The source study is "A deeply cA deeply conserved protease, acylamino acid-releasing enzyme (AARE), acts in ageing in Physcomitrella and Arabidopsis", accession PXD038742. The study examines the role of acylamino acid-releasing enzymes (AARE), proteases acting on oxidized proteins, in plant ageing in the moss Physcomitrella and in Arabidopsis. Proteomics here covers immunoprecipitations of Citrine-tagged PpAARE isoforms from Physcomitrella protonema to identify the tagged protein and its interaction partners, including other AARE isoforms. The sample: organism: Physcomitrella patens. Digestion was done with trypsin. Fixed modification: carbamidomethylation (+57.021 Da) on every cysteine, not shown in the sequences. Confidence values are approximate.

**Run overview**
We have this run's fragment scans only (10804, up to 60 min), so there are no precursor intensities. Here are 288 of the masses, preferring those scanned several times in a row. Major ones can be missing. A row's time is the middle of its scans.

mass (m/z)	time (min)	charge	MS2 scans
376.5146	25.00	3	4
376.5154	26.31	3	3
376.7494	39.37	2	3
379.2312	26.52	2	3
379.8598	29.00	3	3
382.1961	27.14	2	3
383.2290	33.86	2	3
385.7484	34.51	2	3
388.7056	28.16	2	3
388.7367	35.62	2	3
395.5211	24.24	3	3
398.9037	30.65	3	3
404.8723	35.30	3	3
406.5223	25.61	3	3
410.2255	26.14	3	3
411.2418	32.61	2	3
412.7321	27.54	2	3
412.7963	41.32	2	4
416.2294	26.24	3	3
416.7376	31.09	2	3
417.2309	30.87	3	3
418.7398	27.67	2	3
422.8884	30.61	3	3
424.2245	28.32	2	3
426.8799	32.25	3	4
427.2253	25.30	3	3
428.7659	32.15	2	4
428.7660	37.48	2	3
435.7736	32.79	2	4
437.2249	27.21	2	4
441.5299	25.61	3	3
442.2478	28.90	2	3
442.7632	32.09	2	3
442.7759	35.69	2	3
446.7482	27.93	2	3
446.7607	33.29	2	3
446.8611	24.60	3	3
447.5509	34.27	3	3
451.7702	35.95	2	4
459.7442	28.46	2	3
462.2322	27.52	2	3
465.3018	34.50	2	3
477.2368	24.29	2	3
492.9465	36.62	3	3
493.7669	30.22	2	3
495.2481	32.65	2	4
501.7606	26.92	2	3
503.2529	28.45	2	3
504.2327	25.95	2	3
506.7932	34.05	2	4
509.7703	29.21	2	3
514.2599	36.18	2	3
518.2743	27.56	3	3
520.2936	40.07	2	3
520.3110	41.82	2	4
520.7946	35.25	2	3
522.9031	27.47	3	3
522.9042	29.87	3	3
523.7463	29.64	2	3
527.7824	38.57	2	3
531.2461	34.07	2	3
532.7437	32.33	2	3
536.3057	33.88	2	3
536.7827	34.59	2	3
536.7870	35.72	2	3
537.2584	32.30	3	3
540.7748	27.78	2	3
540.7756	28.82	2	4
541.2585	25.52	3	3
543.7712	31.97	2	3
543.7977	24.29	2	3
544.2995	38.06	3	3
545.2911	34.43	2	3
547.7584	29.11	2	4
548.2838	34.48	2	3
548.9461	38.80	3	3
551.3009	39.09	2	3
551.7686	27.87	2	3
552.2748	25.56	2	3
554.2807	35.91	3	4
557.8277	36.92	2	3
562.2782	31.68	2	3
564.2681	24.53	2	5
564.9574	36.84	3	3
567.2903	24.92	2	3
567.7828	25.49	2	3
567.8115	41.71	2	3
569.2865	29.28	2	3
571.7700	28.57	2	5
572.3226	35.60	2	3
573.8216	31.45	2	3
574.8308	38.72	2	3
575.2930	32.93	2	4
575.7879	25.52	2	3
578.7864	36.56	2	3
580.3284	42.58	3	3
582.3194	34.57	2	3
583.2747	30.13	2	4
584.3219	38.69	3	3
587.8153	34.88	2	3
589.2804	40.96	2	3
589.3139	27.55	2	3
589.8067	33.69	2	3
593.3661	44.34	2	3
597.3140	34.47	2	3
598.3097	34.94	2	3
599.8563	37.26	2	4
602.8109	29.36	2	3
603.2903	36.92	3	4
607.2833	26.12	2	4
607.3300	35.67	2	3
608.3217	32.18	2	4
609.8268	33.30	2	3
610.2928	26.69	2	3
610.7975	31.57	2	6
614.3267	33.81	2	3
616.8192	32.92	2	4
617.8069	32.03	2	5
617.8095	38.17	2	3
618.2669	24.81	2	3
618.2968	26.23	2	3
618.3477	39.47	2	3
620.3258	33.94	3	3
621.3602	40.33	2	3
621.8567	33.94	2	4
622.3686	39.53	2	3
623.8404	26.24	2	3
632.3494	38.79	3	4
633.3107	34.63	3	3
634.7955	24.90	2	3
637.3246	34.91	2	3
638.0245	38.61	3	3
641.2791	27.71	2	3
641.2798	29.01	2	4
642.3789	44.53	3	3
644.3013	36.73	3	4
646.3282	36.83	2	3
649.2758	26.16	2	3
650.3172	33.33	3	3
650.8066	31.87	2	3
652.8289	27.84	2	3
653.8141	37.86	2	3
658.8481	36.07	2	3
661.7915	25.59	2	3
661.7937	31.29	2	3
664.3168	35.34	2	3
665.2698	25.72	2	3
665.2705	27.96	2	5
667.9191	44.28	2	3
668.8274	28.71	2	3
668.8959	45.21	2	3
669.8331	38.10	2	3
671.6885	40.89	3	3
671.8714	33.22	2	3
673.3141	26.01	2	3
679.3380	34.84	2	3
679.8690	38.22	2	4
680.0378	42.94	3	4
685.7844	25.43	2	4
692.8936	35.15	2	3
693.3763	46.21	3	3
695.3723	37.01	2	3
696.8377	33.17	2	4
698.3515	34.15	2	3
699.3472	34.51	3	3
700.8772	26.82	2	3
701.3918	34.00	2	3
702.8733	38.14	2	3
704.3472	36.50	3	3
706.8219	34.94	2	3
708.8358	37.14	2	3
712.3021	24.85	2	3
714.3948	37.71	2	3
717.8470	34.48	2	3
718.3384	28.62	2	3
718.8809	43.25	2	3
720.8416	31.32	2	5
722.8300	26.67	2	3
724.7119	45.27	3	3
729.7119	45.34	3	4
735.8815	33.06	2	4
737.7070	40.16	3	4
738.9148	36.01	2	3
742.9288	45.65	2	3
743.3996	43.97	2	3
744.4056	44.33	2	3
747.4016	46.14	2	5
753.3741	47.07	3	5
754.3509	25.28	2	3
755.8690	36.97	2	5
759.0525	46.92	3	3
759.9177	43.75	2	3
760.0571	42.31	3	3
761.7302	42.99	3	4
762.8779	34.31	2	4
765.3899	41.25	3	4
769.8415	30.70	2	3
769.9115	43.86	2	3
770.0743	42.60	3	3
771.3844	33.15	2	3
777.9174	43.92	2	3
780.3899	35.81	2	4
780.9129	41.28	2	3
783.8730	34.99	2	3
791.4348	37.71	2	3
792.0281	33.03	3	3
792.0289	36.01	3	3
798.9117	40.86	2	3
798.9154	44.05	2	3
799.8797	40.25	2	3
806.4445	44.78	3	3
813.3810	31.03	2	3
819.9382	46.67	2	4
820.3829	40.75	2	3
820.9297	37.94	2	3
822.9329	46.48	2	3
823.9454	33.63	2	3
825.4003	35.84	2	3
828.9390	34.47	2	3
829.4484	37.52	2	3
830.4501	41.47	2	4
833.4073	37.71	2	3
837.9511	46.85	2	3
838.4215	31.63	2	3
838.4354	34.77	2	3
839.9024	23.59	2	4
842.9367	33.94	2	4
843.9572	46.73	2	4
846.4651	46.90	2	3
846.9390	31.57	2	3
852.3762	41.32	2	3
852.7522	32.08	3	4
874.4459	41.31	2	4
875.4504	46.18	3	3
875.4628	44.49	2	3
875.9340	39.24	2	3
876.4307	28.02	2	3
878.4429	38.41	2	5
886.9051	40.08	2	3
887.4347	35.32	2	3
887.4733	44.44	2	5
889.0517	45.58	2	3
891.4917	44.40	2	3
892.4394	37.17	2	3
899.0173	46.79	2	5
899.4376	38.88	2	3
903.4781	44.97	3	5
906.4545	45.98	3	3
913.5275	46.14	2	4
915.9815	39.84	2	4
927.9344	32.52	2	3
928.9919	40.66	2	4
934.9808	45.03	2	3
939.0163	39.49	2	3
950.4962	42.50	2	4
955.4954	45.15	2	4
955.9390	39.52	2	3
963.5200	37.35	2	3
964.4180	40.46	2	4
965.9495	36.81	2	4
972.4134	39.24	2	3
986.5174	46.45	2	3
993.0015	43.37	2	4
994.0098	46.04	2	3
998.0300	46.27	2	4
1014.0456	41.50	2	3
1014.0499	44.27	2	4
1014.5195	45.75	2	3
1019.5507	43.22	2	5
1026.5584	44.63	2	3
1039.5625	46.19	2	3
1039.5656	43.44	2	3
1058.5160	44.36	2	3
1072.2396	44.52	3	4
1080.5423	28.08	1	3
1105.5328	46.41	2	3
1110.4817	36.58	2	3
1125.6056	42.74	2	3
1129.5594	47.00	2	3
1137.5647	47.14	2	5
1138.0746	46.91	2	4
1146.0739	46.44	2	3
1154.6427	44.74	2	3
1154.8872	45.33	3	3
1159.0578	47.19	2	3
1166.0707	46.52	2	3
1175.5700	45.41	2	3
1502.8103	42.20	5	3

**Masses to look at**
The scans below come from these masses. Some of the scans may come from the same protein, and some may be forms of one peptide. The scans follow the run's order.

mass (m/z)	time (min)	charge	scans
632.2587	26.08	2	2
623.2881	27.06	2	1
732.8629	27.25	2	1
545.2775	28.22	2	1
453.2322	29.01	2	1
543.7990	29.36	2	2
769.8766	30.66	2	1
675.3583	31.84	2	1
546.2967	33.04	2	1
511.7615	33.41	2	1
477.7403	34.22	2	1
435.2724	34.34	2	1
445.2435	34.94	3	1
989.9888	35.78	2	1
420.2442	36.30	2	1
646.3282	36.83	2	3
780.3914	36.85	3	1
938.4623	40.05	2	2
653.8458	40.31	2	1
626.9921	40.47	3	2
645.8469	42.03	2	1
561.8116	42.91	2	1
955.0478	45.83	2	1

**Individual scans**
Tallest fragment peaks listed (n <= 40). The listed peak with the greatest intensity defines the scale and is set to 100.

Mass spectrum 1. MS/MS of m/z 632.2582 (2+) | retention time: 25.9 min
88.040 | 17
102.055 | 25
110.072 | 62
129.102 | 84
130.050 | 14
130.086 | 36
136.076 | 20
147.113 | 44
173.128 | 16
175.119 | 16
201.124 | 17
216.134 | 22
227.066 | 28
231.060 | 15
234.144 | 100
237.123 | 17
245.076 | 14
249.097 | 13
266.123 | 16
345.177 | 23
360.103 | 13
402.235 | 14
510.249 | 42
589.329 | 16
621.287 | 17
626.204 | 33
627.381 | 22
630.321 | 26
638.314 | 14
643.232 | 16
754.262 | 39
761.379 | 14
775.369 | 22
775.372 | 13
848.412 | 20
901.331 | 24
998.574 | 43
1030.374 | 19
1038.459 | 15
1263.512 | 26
Best candidate: (ac)-SDDEHQFESK
Estimated confidence: high
From: Eukaryotic translation initiation factor 5A (LOC112290626, A9T3D3, Physcomitrium patens)
Marked peaks:
* 147.11 = y1
* 234.14 = y2
* 638.31 = y5
* 775.37 = y6
* 130.05 = b1
* 245.08 = b2
* 360.10 = b3
* 626.20 = b5
* 754.26 = b6
* 901.33 = b7
* 1030.37 = b8
* 129.10 = y1-H2O
* 130.09 = y1-NH3
* 216.13 = y2-H2O
* 345.18 = y3-H2O
* 621.29 = y5-NH3
* 227.07 = b2-H2O
* 102.06 = a1
* 1263.51 = parent
* 231.06 = DD internal
* 266.12 = HQ internal
* 88.04 = imm(D)
* 110.07 = imm(H)

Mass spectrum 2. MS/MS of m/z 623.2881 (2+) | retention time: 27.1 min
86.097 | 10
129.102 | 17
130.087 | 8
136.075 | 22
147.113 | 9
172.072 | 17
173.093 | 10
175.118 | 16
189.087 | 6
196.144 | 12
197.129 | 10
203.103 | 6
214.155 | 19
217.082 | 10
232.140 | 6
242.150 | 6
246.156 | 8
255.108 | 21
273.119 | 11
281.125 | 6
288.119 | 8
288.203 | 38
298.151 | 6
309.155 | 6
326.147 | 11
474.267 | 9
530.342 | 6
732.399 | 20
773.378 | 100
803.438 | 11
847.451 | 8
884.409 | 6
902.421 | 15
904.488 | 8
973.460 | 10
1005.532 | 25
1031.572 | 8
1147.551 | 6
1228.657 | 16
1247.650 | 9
Best candidate: GNTAEPSDADLR
Estimated confidence: high
From: AMP-dependent synthetase/ligase domain-containing protein (LOC112295703, A0A2K1IYW8, Physcomitrium patens)
Marked peaks:
* 175.12 = y1
* 288.20 = y2
* 474.27 = y4
* 773.38 = y7
* 902.42 = y8
* 973.46 = y9
* 172.07 = b2
* 273.12 = b3
* 884.41 = y8-H2O
* 255.11 = b3-H2O
* 326.15 = b4-H2O
* 173.09 = TA internal
* 86.10 = imm(L/I)
Probably co-isolated: QITTASDNLRK/2 at m/z 623.84, with y1 147.11, b2 242.15, y4 530.34, y6 732.40, y7 803.44, y8 904.49, y9 1005.53

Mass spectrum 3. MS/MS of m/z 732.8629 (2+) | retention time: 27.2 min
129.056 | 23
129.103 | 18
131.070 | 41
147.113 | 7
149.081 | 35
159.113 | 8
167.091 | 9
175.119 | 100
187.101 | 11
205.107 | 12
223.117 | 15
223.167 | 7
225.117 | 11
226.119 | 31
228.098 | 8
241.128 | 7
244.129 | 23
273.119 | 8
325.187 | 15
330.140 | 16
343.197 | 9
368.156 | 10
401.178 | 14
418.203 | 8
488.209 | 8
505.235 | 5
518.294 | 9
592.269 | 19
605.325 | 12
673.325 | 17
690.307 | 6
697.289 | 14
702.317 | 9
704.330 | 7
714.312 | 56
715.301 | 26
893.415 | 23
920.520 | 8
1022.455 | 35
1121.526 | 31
Best candidate: VGSVVECQSGNTVK isolated at M+1
Estimated confidence: high
From: Coatomer subunit delta (LOC112286000, A0A7I4ELF0, Physcomitrium patens)
Marked peaks:
* 147.11 = y1
* 518.29 = y5
* 605.33 = y6
* 893.42 = y8
* 1022.46 = y9
* 1121.53 = y10
* 244.13 = b3
* 343.20 = b4
* 226.12 = b3-H2O
* 325.19 = b4-H2O
* 129.10 = a2
* 273.12 = QSG internal

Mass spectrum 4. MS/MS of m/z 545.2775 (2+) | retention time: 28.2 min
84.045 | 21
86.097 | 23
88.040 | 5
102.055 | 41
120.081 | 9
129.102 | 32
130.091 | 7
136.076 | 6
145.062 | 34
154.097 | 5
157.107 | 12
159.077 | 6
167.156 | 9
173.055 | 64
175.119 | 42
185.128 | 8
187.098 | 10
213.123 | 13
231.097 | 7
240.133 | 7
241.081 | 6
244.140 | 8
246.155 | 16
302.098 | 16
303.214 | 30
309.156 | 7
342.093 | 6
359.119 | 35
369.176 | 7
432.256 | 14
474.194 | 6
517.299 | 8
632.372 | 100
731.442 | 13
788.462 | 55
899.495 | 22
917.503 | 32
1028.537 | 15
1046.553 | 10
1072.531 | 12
Best candidate: unassigned

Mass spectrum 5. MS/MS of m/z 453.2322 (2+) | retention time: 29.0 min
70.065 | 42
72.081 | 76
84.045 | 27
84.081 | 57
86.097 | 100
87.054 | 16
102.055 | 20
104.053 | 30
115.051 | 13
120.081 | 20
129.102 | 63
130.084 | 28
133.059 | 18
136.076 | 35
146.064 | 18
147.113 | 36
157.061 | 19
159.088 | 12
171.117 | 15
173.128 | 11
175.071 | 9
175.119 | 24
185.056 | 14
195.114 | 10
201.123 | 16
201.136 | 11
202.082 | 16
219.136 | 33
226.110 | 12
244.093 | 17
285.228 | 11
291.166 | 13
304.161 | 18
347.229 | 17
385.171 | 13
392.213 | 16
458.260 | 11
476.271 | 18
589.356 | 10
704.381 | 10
Best candidate: SNDLESLK
Estimated confidence: high
From: PDZ domain-containing protein (LOC112284013, A0A2K1L9U7, Physcomitrium patens)
Marked peaks:
* 147.11 = y1
* 347.23 = y3
* 476.27 = y4
* 589.36 = y5
* 704.38 = y6
* 202.08 = b2
* 129.10 = y1-H2O
* 130.08 = y1-NH3
* 458.26 = y4-H2O
* 185.06 = b2-NH3
* 84.05 = imm(E-H2O)
* 84.08 = imm(K-NH3)
* 86.10 = imm(L/I)
* 87.05 = imm(N)
* 102.06 = imm(E)

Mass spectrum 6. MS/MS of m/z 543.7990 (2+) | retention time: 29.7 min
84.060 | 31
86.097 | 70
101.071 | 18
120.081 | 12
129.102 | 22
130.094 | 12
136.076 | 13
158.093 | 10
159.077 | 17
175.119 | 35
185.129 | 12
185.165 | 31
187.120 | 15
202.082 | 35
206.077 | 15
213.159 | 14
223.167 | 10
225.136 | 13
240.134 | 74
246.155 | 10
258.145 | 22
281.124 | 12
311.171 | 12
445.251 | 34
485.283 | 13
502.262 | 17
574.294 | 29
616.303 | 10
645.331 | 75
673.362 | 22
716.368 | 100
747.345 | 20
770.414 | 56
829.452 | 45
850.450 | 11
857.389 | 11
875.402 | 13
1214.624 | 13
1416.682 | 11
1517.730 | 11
Best candidate: ASVLAAEAQAR
Estimated confidence: high
From: NAD(P)-binding domain-containing protein (LOC112284269, A0A2K1L8C3, Physcomitrium patens)
Marked peaks:
* 175.12 = y1
* 246.16 = y2
* 445.25 = y4
* 574.29 = y5
* 645.33 = y6
* 716.37 = y7
* 829.45 = y8
* 159.08 = b2
* 258.15 = b3
* 158.09 = y1-NH3
* 240.13 = b3-H2O
* 185.13 = LA internal
* 185.17 = VL-CO internal
* 213.16 = VL internal
* 86.10 = imm(L/I)
* 101.07 = imm(Q)

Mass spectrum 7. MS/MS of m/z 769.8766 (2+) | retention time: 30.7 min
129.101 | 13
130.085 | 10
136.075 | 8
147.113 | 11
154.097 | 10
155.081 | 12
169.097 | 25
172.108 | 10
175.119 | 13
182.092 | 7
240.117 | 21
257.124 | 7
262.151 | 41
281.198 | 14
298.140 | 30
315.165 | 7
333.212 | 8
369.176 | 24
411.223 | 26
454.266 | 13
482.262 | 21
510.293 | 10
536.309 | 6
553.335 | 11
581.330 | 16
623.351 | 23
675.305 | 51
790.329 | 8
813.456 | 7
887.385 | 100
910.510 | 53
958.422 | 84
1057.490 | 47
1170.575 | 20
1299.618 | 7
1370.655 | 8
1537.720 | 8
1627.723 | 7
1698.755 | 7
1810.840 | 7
Best candidate: APAELVAPDGGSPDSR
Estimated confidence: high
From: DUF3700 domain-containing protein (LOC112290009, A0A2K1L939, Physcomitrium patens)
Marked peaks:
* 175.12 = y1
* 262.15 = y2
* 675.31 = y7
* 790.33 = y8
* 887.39 = y9
* 958.42 = y10
* 1057.49 = y11
* 1170.58 = y12
* 1299.62 = y13
* 1370.66 = y14
* 169.10 = b2
* 369.18 = b4
* 482.26 = b5
* 581.33 = b6
* 454.27 = a5
* 553.34 = a6
* 298.14 = PAE internal
* 411.22 = PAEL internal
* 510.29 = PAELV internal

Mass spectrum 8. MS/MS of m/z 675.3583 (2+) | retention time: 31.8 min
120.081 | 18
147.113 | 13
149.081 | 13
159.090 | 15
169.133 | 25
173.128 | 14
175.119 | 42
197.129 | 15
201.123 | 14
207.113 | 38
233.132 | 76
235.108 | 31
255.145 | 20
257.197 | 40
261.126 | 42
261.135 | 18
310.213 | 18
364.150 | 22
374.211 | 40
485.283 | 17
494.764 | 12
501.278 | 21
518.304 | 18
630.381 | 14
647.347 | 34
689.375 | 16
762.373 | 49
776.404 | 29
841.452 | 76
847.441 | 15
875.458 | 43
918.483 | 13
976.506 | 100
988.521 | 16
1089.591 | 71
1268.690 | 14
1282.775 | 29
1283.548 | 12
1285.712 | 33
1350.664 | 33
Best candidate: M(ox)LLTLDEKNTR
Estimated confidence: high
From: Uncharacterized protein (LOC112278369, A9S7K2, Physcomitrium patens)
Marked peaks:
* 175.12 = y1
* 518.30 = y4
* 647.35 = y5
* 762.37 = y6
* 875.46 = y7
* 976.51 = y8
* 1089.59 = y9
* 261.13 = b2
* 374.21 = b3
* 501.28 = y4-NH3
* 197.13 = b2-CH4SO
* 310.21 = b3-CH4SO
* 233.13 = a2

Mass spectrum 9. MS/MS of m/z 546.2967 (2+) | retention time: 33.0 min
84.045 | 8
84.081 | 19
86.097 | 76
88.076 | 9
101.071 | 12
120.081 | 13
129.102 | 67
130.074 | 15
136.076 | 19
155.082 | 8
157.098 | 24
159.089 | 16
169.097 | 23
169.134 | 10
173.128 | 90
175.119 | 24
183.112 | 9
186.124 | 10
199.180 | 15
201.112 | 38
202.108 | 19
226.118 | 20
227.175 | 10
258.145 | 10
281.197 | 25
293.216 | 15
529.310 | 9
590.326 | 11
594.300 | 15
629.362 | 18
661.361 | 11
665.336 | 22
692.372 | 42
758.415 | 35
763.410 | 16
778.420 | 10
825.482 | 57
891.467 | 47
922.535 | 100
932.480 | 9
Best candidate: TVGAAPSVSFR
Estimated confidence: high
From: Uncharacterized protein (LOC112282391, A0A7I4DUK5, Physcomitrium patens)
Marked peaks:
* 175.12 = y1
* 692.37 = y6
* 763.41 = y7
* 891.47 = y9
* 258.15 = b3
* 183.11 = b2-H2O
* 173.13 = a2
* 120.08 = imm(F)

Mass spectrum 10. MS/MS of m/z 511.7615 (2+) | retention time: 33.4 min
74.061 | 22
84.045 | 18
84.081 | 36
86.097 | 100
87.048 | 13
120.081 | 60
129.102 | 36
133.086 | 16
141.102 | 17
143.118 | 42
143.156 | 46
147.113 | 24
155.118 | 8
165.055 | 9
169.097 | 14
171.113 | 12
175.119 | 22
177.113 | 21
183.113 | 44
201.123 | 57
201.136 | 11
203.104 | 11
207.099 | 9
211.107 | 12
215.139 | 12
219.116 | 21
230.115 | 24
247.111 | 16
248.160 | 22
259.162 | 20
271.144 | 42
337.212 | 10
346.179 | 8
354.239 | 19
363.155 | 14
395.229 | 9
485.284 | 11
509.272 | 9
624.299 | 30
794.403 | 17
Best candidate: EVGIDNFTK
Estimated confidence: high
From: NAD(P)-binding domain-containing protein (LOC112284269, A0A2K1L8C3, Physcomitrium patens)
Marked peaks:
* 147.11 = y1
* 248.16 = y2
* 395.23 = y3
* 509.27 = y4
* 624.30 = y5
* 794.40 = y7
* 129.10 = y1-H2O
* 211.11 = b2-H2O
* 201.12 = a2
* 74.06 = imm(T)
* 84.05 = imm(E-H2O)
* 84.08 = imm(K-NH3)
* 86.10 = imm(L/I)
* 120.08 = imm(F)

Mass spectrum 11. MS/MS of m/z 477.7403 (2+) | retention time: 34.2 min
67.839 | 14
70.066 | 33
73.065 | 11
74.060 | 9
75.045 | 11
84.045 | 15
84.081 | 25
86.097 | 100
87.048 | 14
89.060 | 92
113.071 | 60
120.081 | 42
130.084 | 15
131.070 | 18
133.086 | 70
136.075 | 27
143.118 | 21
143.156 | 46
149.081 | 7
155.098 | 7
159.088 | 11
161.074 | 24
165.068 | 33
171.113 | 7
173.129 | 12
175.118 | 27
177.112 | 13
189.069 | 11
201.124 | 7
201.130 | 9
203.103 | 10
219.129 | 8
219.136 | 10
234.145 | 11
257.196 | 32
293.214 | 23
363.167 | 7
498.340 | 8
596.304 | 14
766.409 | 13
Best candidate: GMGIGSFASK
Estimated confidence: fairly high
From: NAD(P)-binding domain-containing protein (LOC112284269, A0A2K1L8C3, Physcomitrium patens)
Marked peaks:
* 234.15 = y2
* 596.30 = y6
* 766.41 = y8
* 189.07 = b2
* 130.08 = y1-NH3
* 161.07 = a2
* 363.17 = GSFA internal
* 84.08 = imm(K-NH3)
* 86.10 = imm(L/I)
* 120.08 = imm(F)

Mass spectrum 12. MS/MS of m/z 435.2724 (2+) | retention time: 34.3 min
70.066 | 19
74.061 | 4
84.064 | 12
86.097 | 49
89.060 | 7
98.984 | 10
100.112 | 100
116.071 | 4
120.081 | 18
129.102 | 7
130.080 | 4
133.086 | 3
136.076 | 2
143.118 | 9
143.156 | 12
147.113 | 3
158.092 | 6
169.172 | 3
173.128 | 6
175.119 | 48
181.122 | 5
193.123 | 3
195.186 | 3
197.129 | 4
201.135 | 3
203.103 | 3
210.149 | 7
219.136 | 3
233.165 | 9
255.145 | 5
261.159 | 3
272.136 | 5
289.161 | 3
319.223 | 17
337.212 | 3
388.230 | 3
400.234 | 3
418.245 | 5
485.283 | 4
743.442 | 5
Best candidate: unassigned

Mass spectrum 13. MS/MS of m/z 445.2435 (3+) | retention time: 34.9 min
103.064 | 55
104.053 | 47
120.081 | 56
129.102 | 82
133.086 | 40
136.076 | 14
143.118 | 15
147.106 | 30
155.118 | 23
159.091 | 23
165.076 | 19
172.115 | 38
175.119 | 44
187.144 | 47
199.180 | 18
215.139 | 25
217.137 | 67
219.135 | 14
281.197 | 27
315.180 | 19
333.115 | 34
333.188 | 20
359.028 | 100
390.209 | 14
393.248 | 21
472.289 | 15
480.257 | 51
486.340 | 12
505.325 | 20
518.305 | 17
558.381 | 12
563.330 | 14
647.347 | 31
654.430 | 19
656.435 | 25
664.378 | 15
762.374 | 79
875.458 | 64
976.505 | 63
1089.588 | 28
Relative to scan 8, this peptide measures about 15.99 Da lighter. Shared peaks include that scan's y1, y4, y5, y6, y7, y8 and y9.
Best candidate: MLLTLDEKNTR
Estimated confidence: high
From: Uncharacterized protein (LOC112278369, A9S7K2, Physcomitrium patens)
Marked peaks:
* 175.12 = y1
* 390.21 = y3
* 518.31 = y4
* 647.35 = y5
* 762.37 = y6
* 875.46 = y7
* 976.51 = y8
* 1089.59 = y9
* 217.14 = a2
* 104.05 = imm(M)

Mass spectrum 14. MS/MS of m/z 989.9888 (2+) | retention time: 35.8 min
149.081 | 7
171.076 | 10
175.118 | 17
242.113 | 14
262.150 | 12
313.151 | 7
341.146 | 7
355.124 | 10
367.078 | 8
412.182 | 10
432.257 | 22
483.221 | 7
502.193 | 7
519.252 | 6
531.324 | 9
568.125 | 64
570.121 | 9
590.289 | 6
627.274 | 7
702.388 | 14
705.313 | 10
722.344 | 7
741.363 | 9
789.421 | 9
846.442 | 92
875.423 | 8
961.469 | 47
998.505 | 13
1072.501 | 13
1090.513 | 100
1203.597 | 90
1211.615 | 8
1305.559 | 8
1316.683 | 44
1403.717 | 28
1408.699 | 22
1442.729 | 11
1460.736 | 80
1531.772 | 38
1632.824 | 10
Best candidate: ASTSTAGSLIEDGSGNVGISR
Estimated confidence: high
From: DNA-directed RNA polymerase III subunit RPC5 (LOC112278847, A9RV70, Physcomitrium patens)
Marked peaks:
* 175.12 = y1
* 262.15 = y2
* 432.26 = y4
* 531.32 = y5
* 702.39 = y7
* 789.42 = y8
* 846.44 = y9
* 961.47 = y10
* 1090.51 = y11
* 1203.60 = y12
* 1316.68 = y13
* 1403.72 = y14
* 1460.74 = y15
* 1531.77 = y16
* 1632.82 = y17
* 1072.50 = y11-H2O
* 1442.73 = y15-H2O
* 242.11 = b3-H2O

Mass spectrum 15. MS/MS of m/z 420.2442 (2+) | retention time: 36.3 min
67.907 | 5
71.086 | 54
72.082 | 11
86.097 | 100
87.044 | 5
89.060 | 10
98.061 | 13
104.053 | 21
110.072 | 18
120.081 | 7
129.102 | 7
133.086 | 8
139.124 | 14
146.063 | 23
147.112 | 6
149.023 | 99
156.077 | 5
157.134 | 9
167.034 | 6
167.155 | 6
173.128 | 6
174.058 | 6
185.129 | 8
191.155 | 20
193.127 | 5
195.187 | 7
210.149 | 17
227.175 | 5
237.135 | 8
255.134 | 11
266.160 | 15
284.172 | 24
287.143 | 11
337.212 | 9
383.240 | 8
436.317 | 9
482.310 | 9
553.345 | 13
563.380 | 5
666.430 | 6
Best candidate: (ac)-MLAVVHK
Estimated confidence: high
From: DUF3700 domain-containing protein (LOC112290009, A0A2K1L939, Physcomitrium patens)
Marked peaks:
* 147.11 = y1
* 284.17 = y2
* 383.24 = y3
* 482.31 = y4
* 553.35 = y5
* 666.43 = y6
* 174.06 = b1
* 287.14 = b2
* 129.10 = y1-H2O
* 266.16 = y2-H2O
* 146.06 = a1
* 157.13 = LA-CO internal
* 185.13 = LA internal
* 237.14 = VH internal
* 72.08 = imm(V)
* 86.10 = imm(L/I)
* 104.05 = imm(M)
* 110.07 = imm(H)

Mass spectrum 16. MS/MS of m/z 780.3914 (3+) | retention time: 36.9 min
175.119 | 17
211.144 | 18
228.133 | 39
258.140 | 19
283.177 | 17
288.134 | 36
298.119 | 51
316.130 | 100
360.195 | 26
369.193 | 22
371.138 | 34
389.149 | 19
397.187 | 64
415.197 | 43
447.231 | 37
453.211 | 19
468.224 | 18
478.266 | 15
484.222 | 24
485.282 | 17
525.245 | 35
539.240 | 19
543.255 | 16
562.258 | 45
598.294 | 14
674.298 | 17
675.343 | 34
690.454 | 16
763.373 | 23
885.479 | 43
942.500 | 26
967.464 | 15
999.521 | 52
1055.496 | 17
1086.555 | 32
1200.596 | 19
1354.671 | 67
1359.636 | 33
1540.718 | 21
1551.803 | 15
Best candidate: GVVQTDASINPGNSGGPLLDSQGR
Estimated confidence: fairly high
From: PDZ domain-containing protein (LOC112284013, A0A2K1L9U7, Physcomitrium patens)
Marked peaks:
* 175.12 = y1
* 360.20 = y3
* 447.23 = y4
* 562.26 = y5
* 675.34 = y6
* 885.48 = y8
* 942.50 = y9
* 999.52 = y10
* 1086.56 = y11
* 1200.60 = y12
* 1354.67 = y14

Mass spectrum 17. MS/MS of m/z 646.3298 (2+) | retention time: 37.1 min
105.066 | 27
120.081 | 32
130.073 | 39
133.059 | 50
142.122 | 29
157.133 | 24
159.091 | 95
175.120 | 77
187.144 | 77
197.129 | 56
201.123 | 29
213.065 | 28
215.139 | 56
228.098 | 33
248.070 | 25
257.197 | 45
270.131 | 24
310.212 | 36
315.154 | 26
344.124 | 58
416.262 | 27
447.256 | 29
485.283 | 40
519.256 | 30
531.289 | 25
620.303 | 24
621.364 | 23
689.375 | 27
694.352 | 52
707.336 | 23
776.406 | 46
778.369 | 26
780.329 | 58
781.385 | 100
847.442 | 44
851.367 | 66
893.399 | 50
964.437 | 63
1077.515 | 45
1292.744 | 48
Best candidate: ITLADASTWEGK
Estimated confidence: high
From: PDZ domain-containing protein (LOC112284013, A0A2K1L9U7, Physcomitrium patens)
Marked peaks:
* 519.26 = y4
* 620.30 = y5
* 707.34 = y6
* 778.37 = y7
* 893.40 = y8
* 964.44 = y9
* 1077.52 = y10
* 215.14 = b2
* 197.13 = b2-H2O
* 310.21 = b3-H2O
* 187.14 = a2
* 159.09 = imm(W)

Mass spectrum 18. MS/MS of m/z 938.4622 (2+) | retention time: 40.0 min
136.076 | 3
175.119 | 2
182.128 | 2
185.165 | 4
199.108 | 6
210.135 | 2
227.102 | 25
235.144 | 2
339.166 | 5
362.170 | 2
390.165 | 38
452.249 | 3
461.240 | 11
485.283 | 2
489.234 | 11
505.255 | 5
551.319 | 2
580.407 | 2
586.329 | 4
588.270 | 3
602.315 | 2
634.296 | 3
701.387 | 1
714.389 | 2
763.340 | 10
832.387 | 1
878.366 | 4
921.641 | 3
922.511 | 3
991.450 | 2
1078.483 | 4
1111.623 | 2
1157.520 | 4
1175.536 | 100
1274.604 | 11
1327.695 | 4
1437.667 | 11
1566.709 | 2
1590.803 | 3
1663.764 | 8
Best candidate: IVPEYVPSLDEEGICR
Estimated confidence: high
From: Coatomer subunit delta (LOC112286000, A0A7I4ELF0, Physcomitrium patens)
Marked peaks:
* 175.12 = y1
* 505.26 = y4
* 634.30 = y5
* 763.34 = y6
* 878.37 = y7
* 991.45 = y8
* 1078.48 = y9
* 1175.54 = y10
* 588.27 = y10(2+)
* 1274.60 = y11
* 1437.67 = y12
* 1566.71 = y13
* 1663.76 = y14
* 832.39 = y14(2+)
* 602.32 = b5
* 701.39 = b6
* 1157.52 = y10-H2O
* 185.17 = a2
* 199.11 = PE-CO internal
* 227.10 = PE internal
* 390.17 = PEY internal
* 489.23 = VPEY internal
* 136.08 = imm(Y)

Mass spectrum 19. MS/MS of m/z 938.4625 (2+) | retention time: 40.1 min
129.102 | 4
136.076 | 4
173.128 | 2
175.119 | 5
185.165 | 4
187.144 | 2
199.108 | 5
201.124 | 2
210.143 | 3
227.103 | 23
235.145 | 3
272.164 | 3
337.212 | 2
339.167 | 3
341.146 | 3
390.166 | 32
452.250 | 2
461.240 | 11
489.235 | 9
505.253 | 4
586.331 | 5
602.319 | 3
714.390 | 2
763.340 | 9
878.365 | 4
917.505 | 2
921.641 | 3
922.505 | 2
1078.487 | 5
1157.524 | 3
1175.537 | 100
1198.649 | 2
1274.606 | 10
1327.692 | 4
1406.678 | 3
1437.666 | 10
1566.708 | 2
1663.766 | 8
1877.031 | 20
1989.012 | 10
The same precursor as scan 18 and at about the same time. Shared peaks include that scan's y6, y7, y9, y10, y11, y12, y13 and y14.
Best candidate: IVPEYVPSLDEEGICR
Estimated confidence: high
From: Coatomer subunit delta (LOC112286000, A0A7I4ELF0, Physcomitrium patens)
Marked peaks:
* 175.12 = y1
* 505.25 = y4
* 763.34 = y6
* 878.37 = y7
* 1078.49 = y9
* 1175.54 = y10
* 1274.61 = y11
* 1437.67 = y12
* 1566.71 = y13
* 1663.77 = y14
* 602.32 = b5
* 1157.52 = y10-H2O
* 185.17 = a2
* 173.13 = SL-CO internal
* 199.11 = PE-CO internal
* 201.12 = SL internal
* 227.10 = PE internal
* 390.17 = PEY internal
* 489.24 = VPEY internal
* 136.08 = imm(Y)

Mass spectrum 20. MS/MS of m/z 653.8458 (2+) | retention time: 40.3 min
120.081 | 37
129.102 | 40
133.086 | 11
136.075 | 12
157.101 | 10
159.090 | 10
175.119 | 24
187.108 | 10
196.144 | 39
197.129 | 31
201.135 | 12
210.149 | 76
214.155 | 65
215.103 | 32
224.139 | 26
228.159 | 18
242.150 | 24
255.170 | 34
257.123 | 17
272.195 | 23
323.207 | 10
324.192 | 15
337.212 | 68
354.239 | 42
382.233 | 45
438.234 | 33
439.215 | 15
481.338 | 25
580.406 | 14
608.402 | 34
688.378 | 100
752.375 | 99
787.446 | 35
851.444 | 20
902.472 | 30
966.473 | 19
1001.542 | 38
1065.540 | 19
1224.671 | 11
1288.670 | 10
Best candidate: QIVDVPSFM(ox)VR
Estimated confidence: high
From: Uncharacterized protein (LOC112278369, A9S7K2, Physcomitrium patens)
Marked peaks:
* 175.12 = y1
* 752.38 = y6
* 851.44 = y7
* 966.47 = y8
* 1065.54 = y9
* 242.15 = b2
* 688.38 = y6-CH4SO
* 787.45 = y7-CH4SO
* 902.47 = y8-CH4SO
* 1001.54 = y9-CH4SO
* 224.14 = b2-H2O
* 323.21 = b3-H2O
* 324.19 = b3-NH3
* 438.23 = b4-H2O
* 439.22 = b4-NH3
* 214.16 = a2
* 120.08 = imm(F)

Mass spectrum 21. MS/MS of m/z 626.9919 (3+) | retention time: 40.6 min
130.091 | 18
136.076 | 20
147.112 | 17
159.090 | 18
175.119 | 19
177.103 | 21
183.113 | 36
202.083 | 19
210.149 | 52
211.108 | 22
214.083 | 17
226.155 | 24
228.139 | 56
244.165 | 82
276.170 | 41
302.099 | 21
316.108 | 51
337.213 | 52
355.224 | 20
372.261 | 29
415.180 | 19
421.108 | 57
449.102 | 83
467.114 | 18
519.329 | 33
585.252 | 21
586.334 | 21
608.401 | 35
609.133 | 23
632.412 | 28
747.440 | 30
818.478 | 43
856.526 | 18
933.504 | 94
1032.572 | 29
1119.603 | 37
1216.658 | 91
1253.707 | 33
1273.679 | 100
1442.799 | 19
Best candidate: INSSGFGPSVDADIFKPK
Estimated confidence: high
From: Coatomer subunit delta (LOC112286000, A0A7I4ELF0, Physcomitrium patens)
Marked peaks:
* 147.11 = y1
* 244.17 = y2
* 372.26 = y3
* 519.33 = y4
* 632.41 = y5
* 747.44 = y6
* 818.48 = y7
* 933.50 = y8
* 1032.57 = y9
* 1119.60 = y10
* 1216.66 = y11
* 1273.68 = y12
* 226.16 = y2-H2O
* 211.11 = b2-NH3
* 202.08 = NS internal
* 276.17 = FK internal
* 302.10 = DAD internal
* 415.18 = DADI internal
* 585.25 = PSVDAD internal

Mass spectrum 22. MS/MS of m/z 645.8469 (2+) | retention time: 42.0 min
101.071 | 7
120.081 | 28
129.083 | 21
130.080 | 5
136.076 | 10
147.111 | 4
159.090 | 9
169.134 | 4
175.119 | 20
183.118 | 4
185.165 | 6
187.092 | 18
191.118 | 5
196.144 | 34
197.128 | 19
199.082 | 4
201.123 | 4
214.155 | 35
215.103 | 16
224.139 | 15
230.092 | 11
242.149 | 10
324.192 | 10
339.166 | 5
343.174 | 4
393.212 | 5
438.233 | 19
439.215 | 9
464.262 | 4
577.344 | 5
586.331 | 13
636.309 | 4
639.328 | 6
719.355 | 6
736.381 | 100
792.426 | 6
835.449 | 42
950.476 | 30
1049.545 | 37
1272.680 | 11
Relative to scan 20, this peptide measures about 16.00 Da lighter. Shared peaks include scan 20's b2 and y1. Shifted by that mass: that scan's y6 to 736.38, y7 to 835.45, y8 to 950.48, y9 to 1049.55.
Best candidate: QIVDVPSFMVR
Estimated confidence: high
From: Uncharacterized protein (LOC112278369, A9S7K2, Physcomitrium patens)
Marked peaks:
* 175.12 = y1
* 639.33 = y5
* 736.38 = y6
* 835.45 = y7
* 950.48 = y8
* 1049.55 = y9
* 242.15 = b2
* 719.36 = y6-NH3
* 224.14 = b2-H2O
* 324.19 = b3-NH3
* 438.23 = b4-H2O
* 439.22 = b4-NH3
* 101.07 = a1
* 214.16 = a2
* 169.13 = VP-CO internal
* 197.13 = VP internal
* 215.10 = VD internal
* 120.08 = imm(F)

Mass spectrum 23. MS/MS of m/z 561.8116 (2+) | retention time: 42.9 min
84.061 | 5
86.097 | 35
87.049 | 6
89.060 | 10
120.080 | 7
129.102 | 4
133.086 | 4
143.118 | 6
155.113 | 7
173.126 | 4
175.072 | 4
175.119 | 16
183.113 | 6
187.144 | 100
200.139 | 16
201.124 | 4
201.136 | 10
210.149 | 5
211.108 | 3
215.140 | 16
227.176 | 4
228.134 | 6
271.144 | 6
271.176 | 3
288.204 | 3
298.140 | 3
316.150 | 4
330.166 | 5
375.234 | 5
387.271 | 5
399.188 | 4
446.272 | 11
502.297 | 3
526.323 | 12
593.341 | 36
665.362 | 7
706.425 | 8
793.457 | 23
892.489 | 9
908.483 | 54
Best candidate: TLDSLFASIR
Estimated confidence: high
From: Uncharacterized protein (LOC112282391, A0A7I4DUK5, Physcomitrium patens)
Marked peaks:
* 175.12 = y1
* 288.20 = y2
* 375.23 = y3
* 446.27 = y4
* 593.34 = y5
* 706.43 = y6
* 793.46 = y7
* 908.48 = y8
* 215.14 = b2
* 330.17 = b3
* 271.18 = y2-NH3
* 399.19 = b4-H2O
* 187.14 = a2
* 183.11 = SL-H2O internal
* 201.12 = SL internal
* 298.14 = LDS-H2O internal
* 316.15 = LDS internal
* 86.10 = imm(L/I)
* 120.08 = imm(F)
Probably co-isolated: NLNLYDVLR/2 at m/z 560.31, with b2 228.13, y3 387.27, y4 502.30, y5 665.36, y7 892.49

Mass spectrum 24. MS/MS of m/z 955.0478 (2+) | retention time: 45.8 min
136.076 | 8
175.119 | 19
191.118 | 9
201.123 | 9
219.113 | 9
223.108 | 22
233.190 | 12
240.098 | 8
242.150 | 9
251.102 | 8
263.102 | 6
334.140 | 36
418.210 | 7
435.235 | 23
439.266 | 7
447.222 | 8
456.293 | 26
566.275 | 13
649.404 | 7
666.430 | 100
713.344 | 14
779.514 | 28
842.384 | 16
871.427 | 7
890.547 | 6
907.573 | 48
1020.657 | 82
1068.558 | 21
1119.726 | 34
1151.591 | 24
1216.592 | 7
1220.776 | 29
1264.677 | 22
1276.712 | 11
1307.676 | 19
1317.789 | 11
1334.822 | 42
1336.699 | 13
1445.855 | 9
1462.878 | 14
Best candidate: AFDLQNTVIQIPLPALR
Estimated confidence: high
From: Coatomer subunit delta (LOC112286000, A0A7I4ELF0, Physcomitrium patens)
Marked peaks:
* 175.12 = y1
* 456.29 = y4
* 666.43 = y6
* 779.51 = y7
* 907.57 = y8
* 1020.66 = y9
* 1119.73 = y10
* 1220.78 = y11
* 1334.82 = y12
* 1462.88 = y13
* 219.11 = b2
* 334.14 = b3
* 447.22 = b4
* 439.27 = y4-NH3
* 649.40 = y6-NH3
* 890.55 = y8-NH3
* 1317.79 = y12-NH3
* 1445.86 = y13-NH3
* 871.43 = b8-H2O
* 191.12 = a2
* 201.12 = TV internal
* 242.15 = LQ internal
* 263.10 = FD internal
Probably co-isolated: SYEQALM(ox)ILEFMPYR/2 at m/z 953.96, with b2 251.10, y3 435.24, y4 566.28, y5 713.34, y6 842.38, y8 1068.56

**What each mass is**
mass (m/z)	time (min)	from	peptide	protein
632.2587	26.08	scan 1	(ac)-SDDEHQFESK	Eukaryotic translation initiation factor 5A (A9T3D3)
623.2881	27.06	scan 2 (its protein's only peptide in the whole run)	GNTAEPSDADLR	AMP-dependent synthetase/ligase domain-containing protein (A0A2K1IYW8) (rests on one peptide)
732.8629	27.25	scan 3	VGSVVECQSGNTVK isolated at M+1	Coatomer subunit delta (A0A7I4ELF0)
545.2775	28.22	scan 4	unassigned	-
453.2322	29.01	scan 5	SNDLESLK	PDZ domain-containing protein (A0A2K1L9U7)
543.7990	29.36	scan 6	ASVLAAEAQAR	NAD(P)-binding domain-containing protein (A0A2K1L8C3)
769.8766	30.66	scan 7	APAELVAPDGGSPDSR	DUF3700 domain-containing protein (A0A2K1L939)
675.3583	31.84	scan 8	M(ox)LLTLDEKNTR	Uncharacterized protein (A9S7K2)
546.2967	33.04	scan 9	TVGAAPSVSFR	Uncharacterized protein (A0A7I4DUK5)
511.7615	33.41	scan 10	EVGIDNFTK	NAD(P)-binding domain-containing protein (A0A2K1L8C3)
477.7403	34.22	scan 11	GMGIGSFASK	NAD(P)-binding domain-containing protein (A0A2K1L8C3)
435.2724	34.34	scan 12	unassigned	-
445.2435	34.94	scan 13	MLLTLDEKNTR	Uncharacterized protein (A9S7K2)
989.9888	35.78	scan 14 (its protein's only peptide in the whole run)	ASTSTAGSLIEDGSGNVGISR	DNA-directed RNA polymerase III subunit RPC5 (A9RV70) (rests on one peptide)
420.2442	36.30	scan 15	(ac)-MLAVVHK	DUF3700 domain-containing protein (A0A2K1L939)
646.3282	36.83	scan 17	ITLADASTWEGK	PDZ domain-containing protein (A0A2K1L9U7)
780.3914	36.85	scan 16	GVVQTDASINPGNSGGPLLDSQGR	PDZ domain-containing protein (A0A2K1L9U7)
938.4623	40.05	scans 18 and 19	IVPEYVPSLDEEGICR	Coatomer subunit delta (A0A7I4ELF0)
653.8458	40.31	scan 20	QIVDVPSFM(ox)VR	Uncharacterized protein (A9S7K2)
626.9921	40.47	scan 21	INSSGFGPSVDADIFKPK	Coatomer subunit delta (A0A7I4ELF0)
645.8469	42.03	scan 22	QIVDVPSFMVR	Uncharacterized protein (A9S7K2)
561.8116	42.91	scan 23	TLDSLFASIR	Uncharacterized protein (A0A7I4DUK5)
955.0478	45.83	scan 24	AFDLQNTVIQIPLPALR	Coatomer subunit delta (A0A7I4ELF0)

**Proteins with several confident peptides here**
- Scans 3, 18, 19, 21 and 24: 4 peptides of Coatomer subunit delta (LOC112286000, A0A7I4ELF0, Physcomitrium patens). These scans cover residues 116-131, 235-252, 437-453 and 520-533 of its 548 residues.
- Scans 5, 16 and 17: 3 peptides of PDZ domain-containing protein (LOC112284013, A0A2K1L9U7, Physcomitrium patens). These scans cover residues 87-94, 233-244 and 318-341 of its 486 residues.
- Scans 6, 10 and 11: 3 peptides of NAD(P)-binding domain-containing protein (LOC112284269, A0A2K1L8C3, Physcomitrium patens). These scans cover residues 525-535, 552-560 and 566-575 of its 640 residues.
- Scans 7 and 15: 2 peptides of DUF3700 domain-containing protein (LOC112290009, A0A2K1L939, Physcomitrium patens). These scans cover residues 1-7 and 12-27 of its 250 residues.
- Scans 8, 13, 20 and 22: 2 peptides of Uncharacterized protein (LOC112278369, A9S7K2, Physcomitrium patens). These scans cover residues 60-70 and 141-151 of its 198 residues.
- Scans 9 and 23: 2 peptides of Uncharacterized protein (LOC112282391, A0A7I4DUK5, Physcomitrium patens). These scans cover residues 201-211 and 225-234 of its 274 residues.